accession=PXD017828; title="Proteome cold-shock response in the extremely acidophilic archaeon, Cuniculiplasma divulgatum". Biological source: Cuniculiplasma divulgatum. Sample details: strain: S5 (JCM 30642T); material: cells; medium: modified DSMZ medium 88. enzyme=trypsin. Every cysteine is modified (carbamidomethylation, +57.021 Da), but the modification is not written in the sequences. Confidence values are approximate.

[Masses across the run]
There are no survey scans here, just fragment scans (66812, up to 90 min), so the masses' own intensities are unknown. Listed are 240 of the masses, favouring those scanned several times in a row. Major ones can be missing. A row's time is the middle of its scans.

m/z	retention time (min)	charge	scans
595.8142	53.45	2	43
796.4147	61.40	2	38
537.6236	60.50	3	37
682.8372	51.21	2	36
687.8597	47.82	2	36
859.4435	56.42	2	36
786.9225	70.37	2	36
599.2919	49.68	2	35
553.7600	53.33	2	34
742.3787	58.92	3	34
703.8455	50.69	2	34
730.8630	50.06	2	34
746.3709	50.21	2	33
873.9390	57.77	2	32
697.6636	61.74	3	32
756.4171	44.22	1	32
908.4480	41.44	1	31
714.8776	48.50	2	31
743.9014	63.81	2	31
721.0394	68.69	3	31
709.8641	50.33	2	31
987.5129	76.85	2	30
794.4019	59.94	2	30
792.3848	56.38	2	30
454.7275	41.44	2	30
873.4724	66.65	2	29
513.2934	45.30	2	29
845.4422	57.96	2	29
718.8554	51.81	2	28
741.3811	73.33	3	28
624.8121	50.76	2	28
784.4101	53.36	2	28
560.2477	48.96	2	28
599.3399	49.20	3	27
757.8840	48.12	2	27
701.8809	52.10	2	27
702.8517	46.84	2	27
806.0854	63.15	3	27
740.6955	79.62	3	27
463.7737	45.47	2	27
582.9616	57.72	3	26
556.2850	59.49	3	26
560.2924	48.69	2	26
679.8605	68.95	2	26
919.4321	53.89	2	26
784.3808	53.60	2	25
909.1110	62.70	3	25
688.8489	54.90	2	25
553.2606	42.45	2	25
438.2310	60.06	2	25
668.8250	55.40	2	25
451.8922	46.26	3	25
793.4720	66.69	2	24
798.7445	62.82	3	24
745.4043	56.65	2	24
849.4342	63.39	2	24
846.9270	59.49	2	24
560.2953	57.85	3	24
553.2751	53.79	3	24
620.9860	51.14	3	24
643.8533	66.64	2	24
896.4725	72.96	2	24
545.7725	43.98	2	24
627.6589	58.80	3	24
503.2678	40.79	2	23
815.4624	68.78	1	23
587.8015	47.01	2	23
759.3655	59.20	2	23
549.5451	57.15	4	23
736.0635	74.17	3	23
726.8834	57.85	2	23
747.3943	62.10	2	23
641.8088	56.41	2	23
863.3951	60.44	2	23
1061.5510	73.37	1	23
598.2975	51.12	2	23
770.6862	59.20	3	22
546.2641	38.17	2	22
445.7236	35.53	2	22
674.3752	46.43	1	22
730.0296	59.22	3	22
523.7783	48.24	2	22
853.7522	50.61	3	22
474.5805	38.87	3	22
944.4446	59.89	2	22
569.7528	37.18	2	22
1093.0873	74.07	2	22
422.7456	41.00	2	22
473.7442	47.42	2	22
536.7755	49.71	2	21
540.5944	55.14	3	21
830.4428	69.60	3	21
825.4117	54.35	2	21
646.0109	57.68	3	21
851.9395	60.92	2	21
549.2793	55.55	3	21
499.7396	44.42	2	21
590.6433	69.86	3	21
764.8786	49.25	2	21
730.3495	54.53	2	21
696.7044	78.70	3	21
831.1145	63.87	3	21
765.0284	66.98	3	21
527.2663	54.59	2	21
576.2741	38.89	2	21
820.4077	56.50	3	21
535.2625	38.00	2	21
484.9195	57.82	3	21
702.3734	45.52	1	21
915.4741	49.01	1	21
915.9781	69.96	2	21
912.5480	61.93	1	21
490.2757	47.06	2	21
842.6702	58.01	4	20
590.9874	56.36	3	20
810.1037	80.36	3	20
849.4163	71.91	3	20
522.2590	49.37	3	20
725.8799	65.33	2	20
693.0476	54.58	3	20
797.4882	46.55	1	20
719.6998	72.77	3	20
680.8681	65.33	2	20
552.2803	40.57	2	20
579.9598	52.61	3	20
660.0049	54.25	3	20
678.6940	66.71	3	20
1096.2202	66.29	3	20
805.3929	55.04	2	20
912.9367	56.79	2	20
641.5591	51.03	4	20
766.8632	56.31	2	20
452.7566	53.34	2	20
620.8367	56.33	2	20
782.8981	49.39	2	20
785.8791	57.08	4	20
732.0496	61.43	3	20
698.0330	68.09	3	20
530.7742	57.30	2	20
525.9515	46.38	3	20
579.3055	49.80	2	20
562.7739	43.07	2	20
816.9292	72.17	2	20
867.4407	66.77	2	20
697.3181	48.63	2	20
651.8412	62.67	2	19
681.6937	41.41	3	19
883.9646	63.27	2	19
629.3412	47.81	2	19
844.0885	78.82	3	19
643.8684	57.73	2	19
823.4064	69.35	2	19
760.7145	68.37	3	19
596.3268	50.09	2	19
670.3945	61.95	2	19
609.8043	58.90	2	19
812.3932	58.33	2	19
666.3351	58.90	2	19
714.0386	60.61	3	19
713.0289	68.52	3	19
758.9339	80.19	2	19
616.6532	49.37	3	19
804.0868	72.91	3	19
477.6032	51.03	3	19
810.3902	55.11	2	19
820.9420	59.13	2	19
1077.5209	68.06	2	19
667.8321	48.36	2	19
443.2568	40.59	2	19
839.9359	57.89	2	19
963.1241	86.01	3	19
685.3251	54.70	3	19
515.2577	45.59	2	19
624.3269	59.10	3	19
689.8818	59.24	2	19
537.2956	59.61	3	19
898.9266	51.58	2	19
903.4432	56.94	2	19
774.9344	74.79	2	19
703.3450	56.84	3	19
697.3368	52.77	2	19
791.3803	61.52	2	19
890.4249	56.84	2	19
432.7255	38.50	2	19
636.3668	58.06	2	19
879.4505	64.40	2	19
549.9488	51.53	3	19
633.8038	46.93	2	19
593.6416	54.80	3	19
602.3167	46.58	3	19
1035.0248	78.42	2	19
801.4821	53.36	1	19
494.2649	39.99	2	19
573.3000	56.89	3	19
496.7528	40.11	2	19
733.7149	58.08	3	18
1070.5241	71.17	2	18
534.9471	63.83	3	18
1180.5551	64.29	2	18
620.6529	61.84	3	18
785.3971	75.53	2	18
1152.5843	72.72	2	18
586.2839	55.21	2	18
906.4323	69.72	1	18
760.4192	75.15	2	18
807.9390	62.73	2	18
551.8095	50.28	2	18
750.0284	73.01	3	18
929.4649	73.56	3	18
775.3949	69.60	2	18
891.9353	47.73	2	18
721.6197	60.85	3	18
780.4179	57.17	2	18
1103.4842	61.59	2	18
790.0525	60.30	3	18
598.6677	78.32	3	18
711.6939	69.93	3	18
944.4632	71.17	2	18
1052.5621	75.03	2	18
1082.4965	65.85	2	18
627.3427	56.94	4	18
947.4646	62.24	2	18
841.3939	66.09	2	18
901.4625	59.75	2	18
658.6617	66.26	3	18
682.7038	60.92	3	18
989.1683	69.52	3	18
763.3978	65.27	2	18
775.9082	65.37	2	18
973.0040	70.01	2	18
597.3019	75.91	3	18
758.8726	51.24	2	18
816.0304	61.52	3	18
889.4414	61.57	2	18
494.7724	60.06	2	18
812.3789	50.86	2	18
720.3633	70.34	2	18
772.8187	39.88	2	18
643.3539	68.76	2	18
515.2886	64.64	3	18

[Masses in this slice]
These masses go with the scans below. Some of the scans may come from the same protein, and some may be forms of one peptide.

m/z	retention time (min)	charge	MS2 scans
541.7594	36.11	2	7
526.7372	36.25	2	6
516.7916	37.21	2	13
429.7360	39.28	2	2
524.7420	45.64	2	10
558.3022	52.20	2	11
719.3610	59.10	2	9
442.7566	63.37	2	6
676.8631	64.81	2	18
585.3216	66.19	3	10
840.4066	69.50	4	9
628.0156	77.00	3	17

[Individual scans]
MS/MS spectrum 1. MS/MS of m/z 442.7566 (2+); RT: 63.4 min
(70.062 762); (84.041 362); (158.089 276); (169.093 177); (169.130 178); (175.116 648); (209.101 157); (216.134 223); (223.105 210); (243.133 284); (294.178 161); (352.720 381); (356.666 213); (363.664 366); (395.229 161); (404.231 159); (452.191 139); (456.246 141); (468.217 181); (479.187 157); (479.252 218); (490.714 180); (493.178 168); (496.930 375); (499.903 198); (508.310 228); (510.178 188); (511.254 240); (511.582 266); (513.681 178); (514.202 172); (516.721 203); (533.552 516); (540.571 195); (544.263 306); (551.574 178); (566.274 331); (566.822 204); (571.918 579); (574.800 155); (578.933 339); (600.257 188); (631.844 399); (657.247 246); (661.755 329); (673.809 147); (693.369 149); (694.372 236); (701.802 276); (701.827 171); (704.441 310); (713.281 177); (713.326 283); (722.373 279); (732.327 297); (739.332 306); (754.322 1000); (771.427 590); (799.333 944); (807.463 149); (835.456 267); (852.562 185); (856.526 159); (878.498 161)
Candidate: unknown

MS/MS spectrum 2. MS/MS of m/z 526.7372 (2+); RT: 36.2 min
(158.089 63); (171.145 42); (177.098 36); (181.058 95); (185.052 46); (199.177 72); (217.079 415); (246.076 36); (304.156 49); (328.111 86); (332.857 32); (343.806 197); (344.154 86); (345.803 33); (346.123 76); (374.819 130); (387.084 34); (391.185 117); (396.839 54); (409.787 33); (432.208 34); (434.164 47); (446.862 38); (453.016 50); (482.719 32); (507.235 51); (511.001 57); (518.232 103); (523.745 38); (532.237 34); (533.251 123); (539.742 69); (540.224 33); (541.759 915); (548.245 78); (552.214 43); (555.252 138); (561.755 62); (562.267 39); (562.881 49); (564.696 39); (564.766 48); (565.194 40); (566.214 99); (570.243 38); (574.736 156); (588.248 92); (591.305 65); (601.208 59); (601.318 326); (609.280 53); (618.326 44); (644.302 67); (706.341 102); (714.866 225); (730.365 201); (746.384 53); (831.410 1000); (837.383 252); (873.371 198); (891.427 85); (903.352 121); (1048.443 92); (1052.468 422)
Candidate: SQMDSISER (prob. 0.90)
Fragment ions: y2 = 304.156 | precursor-NH3 2+ = 518.232 | y5 = 591.305 | y6 = 706.341 | y7 = 837.383 | precursor = 1052.468

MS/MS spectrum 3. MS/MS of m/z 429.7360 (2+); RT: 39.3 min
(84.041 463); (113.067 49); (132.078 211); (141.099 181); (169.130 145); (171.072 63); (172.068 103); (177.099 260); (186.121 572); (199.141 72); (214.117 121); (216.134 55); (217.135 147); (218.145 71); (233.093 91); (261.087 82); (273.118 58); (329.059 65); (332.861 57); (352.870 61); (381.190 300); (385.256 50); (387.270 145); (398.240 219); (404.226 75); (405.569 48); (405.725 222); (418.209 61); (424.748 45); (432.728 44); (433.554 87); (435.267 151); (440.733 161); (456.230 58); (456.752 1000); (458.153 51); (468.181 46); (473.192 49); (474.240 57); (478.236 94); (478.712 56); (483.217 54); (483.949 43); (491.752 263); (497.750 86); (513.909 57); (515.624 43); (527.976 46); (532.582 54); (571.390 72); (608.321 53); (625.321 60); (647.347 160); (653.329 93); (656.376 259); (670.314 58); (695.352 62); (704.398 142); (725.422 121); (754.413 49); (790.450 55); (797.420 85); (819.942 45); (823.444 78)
Candidate: VGGEEVLR (prob. 0.80); other (prob. 0.20)
Fragment ions: a3 = 186.121 | b3 = 214.117 | y3 = 387.270

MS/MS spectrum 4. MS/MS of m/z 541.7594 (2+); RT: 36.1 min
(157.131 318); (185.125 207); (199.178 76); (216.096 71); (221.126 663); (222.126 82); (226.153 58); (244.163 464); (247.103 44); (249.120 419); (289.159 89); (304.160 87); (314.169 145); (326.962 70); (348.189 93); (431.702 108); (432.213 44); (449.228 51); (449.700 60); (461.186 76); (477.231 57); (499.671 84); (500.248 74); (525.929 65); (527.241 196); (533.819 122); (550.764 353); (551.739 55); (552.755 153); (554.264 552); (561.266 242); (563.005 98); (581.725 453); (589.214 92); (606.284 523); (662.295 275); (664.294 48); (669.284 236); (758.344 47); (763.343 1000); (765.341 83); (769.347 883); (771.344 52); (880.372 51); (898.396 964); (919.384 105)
Candidate: ALEYSTENR (prob. 0.99)
Fragment ions: a2 = 157.131 | b2 = 185.125 | y2 = 289.159 | b3 = 314.169 | y7 2+ = 449.700 | b4 = 477.231 | y5 = 606.284 | y6 = 769.347 | y7-H2O = 880.372 | y7 = 898.396

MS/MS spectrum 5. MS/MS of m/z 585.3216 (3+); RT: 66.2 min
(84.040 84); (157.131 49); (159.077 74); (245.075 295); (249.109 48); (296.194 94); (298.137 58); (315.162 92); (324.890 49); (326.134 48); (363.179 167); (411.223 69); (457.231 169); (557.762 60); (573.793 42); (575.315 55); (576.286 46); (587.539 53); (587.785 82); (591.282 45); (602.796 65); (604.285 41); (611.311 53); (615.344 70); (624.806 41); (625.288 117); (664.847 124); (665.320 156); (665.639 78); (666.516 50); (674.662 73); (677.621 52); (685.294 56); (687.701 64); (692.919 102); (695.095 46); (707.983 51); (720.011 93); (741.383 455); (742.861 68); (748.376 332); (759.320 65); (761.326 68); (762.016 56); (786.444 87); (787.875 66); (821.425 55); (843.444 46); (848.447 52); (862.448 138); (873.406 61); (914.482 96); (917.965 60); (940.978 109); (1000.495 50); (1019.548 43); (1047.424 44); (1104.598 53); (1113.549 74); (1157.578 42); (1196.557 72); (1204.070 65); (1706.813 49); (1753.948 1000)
Candidate: ISLIGLDQAEVGHVFR (prob. 0.90)
Fragment ions: b3-H2O = 296.194 | y5 = 615.344 | y7 = 843.444 | y8 = 914.482 | y10 = 1157.578

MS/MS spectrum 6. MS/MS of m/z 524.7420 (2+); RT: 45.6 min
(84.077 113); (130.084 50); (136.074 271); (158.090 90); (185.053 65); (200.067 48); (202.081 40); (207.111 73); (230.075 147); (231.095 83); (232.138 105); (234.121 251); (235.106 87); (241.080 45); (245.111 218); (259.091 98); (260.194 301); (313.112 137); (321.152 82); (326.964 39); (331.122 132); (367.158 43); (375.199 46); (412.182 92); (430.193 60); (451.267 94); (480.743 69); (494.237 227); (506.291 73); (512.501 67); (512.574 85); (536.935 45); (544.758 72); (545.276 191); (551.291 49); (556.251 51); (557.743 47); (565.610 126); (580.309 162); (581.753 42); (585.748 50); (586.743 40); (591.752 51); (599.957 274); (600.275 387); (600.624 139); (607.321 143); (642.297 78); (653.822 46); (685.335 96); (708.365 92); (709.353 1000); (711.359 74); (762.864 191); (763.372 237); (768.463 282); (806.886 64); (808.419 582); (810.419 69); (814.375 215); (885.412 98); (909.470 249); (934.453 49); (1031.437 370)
Candidate: YAEYFAER (prob. 0.90)
Fragment ions: imm Y = 136.074 | a2 = 207.111 | b2 = 235.106 | y3 = 375.199 | y5 = 685.335 | y6 = 814.375 | y7 = 885.412

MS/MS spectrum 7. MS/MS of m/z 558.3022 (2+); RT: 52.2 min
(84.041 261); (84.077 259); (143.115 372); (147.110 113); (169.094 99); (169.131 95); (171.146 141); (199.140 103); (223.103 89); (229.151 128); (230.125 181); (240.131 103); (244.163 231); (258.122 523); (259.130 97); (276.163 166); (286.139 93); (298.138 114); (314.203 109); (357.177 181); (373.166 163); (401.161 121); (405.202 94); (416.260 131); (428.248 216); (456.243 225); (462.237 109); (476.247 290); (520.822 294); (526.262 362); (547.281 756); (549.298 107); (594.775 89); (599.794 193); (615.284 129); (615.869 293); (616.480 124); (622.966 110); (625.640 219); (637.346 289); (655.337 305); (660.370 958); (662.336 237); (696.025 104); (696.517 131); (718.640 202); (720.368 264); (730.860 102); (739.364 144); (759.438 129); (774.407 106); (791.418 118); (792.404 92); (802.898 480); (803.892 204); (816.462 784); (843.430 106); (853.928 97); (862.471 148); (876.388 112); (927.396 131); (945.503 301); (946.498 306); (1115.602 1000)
Candidate: GLEGVLAAETR (prob. 0.90)
Fragment ions: y2 = 276.163 | internal EGV = 286.139 | b4 = 357.177 | y3 = 405.202 | a5 = 428.248 | b5 = 456.243 | y4 = 476.247 | y5 = 547.281 | precursor-H2O 2+ = 549.298 | y6 = 660.370 | y7 = 759.438 | y8 = 816.462 | y9 = 945.503 | precursor = 1115.602

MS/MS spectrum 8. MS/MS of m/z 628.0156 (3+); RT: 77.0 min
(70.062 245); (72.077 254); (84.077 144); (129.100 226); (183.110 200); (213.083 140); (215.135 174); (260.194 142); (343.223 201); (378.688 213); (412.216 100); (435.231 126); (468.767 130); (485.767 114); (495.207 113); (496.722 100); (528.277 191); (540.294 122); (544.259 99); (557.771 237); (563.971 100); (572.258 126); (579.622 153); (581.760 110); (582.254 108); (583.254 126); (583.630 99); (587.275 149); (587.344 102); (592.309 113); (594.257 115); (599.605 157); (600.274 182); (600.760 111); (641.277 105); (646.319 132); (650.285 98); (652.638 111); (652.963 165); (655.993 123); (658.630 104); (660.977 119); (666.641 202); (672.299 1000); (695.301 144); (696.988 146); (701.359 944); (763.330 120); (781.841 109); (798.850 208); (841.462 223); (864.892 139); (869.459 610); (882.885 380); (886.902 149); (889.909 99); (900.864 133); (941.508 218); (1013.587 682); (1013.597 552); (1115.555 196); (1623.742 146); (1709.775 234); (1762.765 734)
Candidate: LREEMPLPDEVLSLIK (prob. 0.90)
Fragment ions: y2 = 260.194 | b6 2+ = 378.688 | b7 2+ = 435.231 | b4 = 528.277 | b11-H2O 2+ = 646.319 | a7 = 841.462 | b7 = 869.459 | y9 = 1013.587

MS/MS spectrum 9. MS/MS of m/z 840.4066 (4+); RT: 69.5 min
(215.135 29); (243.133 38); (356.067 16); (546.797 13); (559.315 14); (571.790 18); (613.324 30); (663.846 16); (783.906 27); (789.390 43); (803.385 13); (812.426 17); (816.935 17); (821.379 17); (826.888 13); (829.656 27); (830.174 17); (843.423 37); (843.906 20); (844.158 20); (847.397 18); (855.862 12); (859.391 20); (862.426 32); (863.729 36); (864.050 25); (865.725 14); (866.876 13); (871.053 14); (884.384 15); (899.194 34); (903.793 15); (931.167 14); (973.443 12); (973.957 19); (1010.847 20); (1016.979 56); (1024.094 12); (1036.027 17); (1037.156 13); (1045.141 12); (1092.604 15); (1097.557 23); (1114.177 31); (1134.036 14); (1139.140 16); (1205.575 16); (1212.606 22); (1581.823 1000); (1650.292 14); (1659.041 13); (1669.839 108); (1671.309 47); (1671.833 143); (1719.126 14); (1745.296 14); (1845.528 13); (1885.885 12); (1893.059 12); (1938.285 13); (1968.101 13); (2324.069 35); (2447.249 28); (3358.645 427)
Candidate: EIIKPDPELGYASNFFYMSTGARPDPVESK (prob. 0.60); other (prob. 0.40)
Fragment ions: a2 = 215.135 | b2 = 243.133 | b10 2+ = 546.797 | y5 = 559.315 | y12-H2O 2+ = 613.324 | b12 2+ = 663.846 | y17 2+ = 973.443 | y18 2+ = 1016.979 | b10 = 1092.604 | y20 2+ = 1134.036 | y21 = 2324.069 | precursor = 3358.645

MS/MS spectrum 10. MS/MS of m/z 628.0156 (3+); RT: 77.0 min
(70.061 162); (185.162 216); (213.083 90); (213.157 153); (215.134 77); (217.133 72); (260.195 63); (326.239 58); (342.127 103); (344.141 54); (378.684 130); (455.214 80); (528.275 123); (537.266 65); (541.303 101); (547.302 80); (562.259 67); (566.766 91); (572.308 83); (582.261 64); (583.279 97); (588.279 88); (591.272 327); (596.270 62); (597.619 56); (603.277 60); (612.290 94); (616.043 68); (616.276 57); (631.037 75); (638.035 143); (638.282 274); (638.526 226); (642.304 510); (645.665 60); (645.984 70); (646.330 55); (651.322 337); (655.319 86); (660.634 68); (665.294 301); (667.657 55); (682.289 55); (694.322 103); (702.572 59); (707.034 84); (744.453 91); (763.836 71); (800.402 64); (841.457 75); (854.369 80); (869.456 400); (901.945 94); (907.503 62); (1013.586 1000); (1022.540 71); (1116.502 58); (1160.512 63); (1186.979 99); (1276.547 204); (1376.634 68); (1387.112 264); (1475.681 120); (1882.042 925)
Same precursor as scan 8 and at about the same time. Recurring here: scan 8's b4, b6 2+, b7, y2 and y9.
Candidate: LREEMPLPDEVLSLIK (prob. 0.90)
Fragment ions: y2 = 260.195 | internal PDE = 342.127 | internal DEV = 344.141 | b6 2+ = 378.684 | internal LPDE = 455.214 | b4 = 528.275 | b5-NH3 = 642.304 | b11-H2O 2+ = 646.330 | b11 2+ = 655.319 | a7 = 841.457 | b7 = 869.456 | y9 = 1013.586

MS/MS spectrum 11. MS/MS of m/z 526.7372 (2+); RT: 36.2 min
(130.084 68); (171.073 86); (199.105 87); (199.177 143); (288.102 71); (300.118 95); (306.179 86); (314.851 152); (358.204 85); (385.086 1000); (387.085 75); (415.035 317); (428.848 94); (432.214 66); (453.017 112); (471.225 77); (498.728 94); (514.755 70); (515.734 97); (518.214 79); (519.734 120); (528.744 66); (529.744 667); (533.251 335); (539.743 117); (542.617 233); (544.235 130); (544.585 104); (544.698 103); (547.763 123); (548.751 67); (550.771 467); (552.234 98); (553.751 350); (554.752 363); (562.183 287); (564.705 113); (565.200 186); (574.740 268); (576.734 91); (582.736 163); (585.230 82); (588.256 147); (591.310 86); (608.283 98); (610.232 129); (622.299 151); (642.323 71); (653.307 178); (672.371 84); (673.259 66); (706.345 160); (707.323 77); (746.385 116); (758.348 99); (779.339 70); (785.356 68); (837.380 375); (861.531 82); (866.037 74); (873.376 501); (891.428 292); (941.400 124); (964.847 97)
Same precursor as scan 2 and at about the same time. Recurring here: scan 2's y5, y6 and y7.
Candidate: SQMDSISER (prob. 0.90)
Fragment ions: precursor-NH3 2+ = 518.214 | y5 = 591.310 | y6 = 706.345 | y7 = 837.380

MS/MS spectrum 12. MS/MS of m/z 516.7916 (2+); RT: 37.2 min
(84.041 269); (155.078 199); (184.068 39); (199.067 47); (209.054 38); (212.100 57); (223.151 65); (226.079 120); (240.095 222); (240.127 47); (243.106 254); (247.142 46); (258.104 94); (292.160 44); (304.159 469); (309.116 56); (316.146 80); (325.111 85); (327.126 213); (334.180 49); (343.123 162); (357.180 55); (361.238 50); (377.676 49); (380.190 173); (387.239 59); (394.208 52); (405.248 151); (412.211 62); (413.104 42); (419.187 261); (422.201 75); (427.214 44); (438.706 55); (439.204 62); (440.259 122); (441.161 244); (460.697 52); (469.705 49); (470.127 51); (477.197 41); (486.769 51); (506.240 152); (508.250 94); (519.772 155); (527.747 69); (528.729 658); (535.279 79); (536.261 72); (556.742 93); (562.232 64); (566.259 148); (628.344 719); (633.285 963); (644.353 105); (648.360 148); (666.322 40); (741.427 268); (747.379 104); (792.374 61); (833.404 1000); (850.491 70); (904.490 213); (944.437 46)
Candidate: KYIPIQDR (prob. 0.90)
Fragment ions: b3-H2O = 387.239 | b3 = 405.248 | y5 = 628.344 | y6 = 741.427 | y7 = 904.490

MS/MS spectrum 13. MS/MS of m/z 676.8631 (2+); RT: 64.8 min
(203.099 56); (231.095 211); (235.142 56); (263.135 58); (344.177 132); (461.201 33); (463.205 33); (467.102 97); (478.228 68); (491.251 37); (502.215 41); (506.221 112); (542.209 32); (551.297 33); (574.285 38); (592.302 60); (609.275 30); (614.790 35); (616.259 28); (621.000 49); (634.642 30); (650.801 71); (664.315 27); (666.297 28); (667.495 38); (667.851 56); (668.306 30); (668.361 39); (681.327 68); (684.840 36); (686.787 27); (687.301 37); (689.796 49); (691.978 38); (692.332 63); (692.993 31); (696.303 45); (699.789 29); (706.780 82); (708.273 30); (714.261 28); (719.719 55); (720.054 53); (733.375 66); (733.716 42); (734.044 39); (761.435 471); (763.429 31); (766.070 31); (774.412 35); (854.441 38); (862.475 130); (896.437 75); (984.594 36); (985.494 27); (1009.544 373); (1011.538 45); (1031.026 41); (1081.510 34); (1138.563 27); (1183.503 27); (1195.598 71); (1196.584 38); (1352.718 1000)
Candidate: TEIFTPIFATGR (prob. 0.90)
Fragment ions: a2 = 203.099 | b2 = 231.095 | b3 = 344.177 | b4 = 491.251 | y5 = 551.297 | b5-H2O = 574.285 | b5 = 592.302 | precursor-H2O 2+ = 667.851 | precursor-NH3 2+ = 668.361 | y7 = 761.435 | y8 = 862.475 | y9 = 1009.544 | precursor = 1352.718

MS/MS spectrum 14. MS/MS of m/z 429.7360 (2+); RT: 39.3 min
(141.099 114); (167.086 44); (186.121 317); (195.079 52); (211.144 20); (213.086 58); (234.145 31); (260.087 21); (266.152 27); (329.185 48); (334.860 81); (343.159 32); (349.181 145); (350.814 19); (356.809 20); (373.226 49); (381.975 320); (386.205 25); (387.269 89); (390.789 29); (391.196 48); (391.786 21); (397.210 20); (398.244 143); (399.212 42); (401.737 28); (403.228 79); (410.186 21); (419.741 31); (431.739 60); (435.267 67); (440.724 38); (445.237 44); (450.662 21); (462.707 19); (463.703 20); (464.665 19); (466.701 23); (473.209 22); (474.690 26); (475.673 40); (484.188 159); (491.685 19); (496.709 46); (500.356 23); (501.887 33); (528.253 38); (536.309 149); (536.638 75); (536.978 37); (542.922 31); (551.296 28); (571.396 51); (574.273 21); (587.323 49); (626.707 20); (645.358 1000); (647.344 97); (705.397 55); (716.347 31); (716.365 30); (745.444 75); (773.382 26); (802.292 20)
Candidate: VGGEEVLR (prob. 0.75); other (prob. 0.25)
Fragment ions: a3 = 186.121 | b4 = 343.159 | y3 = 387.269 | y5 = 645.358

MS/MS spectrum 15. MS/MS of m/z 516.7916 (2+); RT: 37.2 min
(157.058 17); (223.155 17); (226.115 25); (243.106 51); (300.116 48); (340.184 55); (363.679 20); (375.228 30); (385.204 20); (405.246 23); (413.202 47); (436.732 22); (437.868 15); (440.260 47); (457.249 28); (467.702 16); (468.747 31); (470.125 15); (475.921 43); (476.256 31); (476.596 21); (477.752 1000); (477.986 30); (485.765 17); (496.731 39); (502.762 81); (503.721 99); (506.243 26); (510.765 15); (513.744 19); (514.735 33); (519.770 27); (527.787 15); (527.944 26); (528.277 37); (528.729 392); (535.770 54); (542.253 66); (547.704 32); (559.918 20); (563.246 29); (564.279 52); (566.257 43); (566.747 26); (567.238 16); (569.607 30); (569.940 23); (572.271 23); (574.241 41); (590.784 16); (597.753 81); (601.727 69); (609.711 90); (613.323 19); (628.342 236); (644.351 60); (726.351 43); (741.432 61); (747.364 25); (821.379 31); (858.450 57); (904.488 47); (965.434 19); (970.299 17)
The same precursor as scan 12 and at about the same time. Recurring here: scan 12's b3, y5, y6 and y7.
Candidate: KYIPIQDR (prob. 0.90)
Fragment ions: b3 = 405.246 | y5 = 628.342 | y6 = 741.432 | y7 = 904.488

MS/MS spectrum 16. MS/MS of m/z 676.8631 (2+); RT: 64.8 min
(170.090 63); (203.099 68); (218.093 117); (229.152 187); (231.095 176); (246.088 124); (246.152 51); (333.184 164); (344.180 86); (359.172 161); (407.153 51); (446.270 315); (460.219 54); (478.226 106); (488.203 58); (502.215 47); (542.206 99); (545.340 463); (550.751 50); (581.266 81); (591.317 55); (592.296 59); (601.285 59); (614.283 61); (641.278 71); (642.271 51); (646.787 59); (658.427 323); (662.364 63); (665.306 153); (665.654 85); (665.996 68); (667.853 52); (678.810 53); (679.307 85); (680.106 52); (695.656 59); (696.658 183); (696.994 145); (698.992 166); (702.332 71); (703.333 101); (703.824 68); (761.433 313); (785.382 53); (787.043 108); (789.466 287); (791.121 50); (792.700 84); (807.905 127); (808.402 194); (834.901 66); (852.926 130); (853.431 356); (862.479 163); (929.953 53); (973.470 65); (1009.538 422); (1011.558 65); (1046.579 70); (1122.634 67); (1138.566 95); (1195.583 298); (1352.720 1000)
Same precursor as scan 13 and at about the same time. Recurring here: that scan's b2, b3, b5, y7, y8 and y9.
Candidate: TEIFTPIFATGR (prob. 0.90)
Fragment ions: a2 = 203.099 | b2 = 231.095 | y3 = 333.184 | b3 = 344.180 | b5 = 592.296 | precursor-H2O 2+ = 667.853 | y7 = 761.433 | y8 = 862.479 | y9 = 1009.538 | y10 = 1122.634 | precursor = 1352.720

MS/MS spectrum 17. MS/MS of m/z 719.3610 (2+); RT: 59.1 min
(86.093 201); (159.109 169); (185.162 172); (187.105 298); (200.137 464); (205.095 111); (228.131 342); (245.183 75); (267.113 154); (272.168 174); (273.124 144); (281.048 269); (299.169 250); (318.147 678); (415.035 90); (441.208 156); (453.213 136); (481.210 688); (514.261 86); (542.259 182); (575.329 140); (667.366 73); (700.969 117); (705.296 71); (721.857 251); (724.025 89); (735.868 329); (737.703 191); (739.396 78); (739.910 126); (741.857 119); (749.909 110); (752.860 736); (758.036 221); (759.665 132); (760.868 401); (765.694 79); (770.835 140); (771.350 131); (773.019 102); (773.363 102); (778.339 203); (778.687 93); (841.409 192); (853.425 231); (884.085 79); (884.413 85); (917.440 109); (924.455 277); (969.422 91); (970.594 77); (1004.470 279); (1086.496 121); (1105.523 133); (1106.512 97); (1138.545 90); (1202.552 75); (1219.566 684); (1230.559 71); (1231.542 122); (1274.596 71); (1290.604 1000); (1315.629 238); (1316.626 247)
Candidate: not identified

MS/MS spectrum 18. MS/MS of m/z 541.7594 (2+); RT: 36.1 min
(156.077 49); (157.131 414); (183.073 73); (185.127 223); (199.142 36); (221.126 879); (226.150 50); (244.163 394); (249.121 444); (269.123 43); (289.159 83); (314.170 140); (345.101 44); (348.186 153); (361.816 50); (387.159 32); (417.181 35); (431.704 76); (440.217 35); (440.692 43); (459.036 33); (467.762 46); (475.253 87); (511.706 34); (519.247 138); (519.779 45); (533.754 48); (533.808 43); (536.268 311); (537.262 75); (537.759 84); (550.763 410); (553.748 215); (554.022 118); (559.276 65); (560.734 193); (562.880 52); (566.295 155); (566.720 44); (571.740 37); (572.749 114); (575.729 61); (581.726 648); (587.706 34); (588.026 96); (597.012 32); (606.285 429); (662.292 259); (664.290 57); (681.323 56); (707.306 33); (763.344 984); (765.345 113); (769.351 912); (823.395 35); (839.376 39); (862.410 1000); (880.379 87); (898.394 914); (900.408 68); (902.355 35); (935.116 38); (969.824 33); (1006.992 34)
The same precursor as scan 4 and at about the same time. The peaks in common include that scan's b2, b3, y2, y5, y6 and y7.
Candidate: ALEYSTENR (prob. 0.99)
Fragment ions: a2 = 157.131 | b2 = 185.127 | y2 = 289.159 | b3 = 314.170 | y7-H2O 2+ = 440.692 | y4 = 519.247 | y5 = 606.285 | y6 = 769.351 | y7-H2O = 880.379 | y7 = 898.394

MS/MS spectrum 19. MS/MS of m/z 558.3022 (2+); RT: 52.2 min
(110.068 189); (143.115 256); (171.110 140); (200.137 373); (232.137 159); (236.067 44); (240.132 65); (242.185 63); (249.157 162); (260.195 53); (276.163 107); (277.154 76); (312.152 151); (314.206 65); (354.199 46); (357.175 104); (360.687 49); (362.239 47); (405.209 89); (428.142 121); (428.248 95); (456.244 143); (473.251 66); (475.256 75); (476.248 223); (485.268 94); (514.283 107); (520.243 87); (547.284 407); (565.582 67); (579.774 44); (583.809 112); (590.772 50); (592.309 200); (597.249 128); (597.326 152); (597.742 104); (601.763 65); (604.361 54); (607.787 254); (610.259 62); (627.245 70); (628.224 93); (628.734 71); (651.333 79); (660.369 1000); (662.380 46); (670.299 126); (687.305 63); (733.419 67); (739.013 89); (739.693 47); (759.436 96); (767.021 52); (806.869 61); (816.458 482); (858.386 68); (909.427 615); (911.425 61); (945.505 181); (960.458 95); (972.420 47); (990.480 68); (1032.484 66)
Same precursor as scan 7 and at about the same time. Shared peaks include scan 7's y2, y3, y4, y5, y6, y7, y8 and y9.
Candidate: GLEGVLAAETR (prob. 0.90)
Fragment ions: a2 = 143.115 | b2 = 171.110 | y2 = 276.163 | b4 = 357.175 | y3 = 405.209 | a5 = 428.248 | b5 = 456.244 | y9 2+ = 473.251 | y4 = 476.248 | y5 = 547.284 | y6 = 660.369 | y7 = 759.436 | y8 = 816.458 | y9 = 945.505

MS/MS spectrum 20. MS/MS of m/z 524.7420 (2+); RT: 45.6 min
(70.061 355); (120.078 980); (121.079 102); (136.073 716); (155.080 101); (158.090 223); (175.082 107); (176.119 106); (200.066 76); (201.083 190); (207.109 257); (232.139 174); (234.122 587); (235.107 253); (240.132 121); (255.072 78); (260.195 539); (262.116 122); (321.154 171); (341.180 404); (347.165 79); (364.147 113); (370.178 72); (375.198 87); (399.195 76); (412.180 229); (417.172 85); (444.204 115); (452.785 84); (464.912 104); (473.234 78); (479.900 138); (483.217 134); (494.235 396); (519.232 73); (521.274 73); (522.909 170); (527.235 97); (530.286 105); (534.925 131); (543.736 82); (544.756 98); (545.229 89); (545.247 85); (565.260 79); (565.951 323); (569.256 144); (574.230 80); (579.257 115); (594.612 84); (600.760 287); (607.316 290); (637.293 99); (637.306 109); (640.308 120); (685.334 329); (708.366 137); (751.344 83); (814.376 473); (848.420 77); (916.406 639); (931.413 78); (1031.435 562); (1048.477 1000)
The same precursor as scan 6 and at about the same time. Recurring here: scan 6's b2, y3, y5 and y6.
Candidate: YAEYFAER (prob. 0.90)
Fragment ions: imm Y = 136.073 | y1-NH3 = 158.090 | a2 = 207.109 | b2 = 235.107 | b3 = 364.147 | y3 = 375.198 | y5 = 685.334 | y6 = 814.376 | precursor = 1048.477

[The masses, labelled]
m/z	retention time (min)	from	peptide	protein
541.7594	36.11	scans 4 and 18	ALEYSTENR	Citrate synthase (A0A1R4A9P8)
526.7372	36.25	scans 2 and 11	SQMDSISER	Dehypoxanthinylfutalosine cyclase (A0A1N5TE25)
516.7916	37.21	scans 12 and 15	KYIPIQDR	Citrate synthase (A0A1R4A9P8)
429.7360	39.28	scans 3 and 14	VGGEEVLR (uncertain)	Dehypoxanthinylfutalosine cyclase (A0A1N5TE25), if the peptide is right
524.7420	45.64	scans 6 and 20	YAEYFAER	Citrate synthase (A0A1R4A9P8)
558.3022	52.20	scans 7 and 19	GLEGVLAAETR	Citrate synthase (A0A1R4A9P8)
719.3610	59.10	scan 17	unknown	-
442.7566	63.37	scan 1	unknown	-
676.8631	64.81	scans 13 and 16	TEIFTPIFATGR	Citrate synthase (A0A1R4A9P8)
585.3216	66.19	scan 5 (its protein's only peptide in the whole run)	ISLIGLDQAEVGHVFR	UPF0179 protein CPM_0157 (A0A1N5SE91) (rests on one peptide)
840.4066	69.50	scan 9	EIIKPDPELGYASNFFYMSTGARPDPVESK (uncertain)	Citrate synthase (A0A1R4A9P8), if the peptide is right
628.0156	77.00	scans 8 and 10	LREEMPLPDEVLSLIK	Citrate synthase (A0A1R4A9P8)

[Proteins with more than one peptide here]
- Scans 4, 6, 7, 8, 10, 12, 13, 15, 16, 18, 19 and 20: 6 peptides of Citrate synthase (CPM_1891, A0A1R4A9P8). These scans cover residues 14-24, 76-91, 282-289, 333-344, 352-360 and 376-383 of its 384 residues. Scan 9 may belong here too.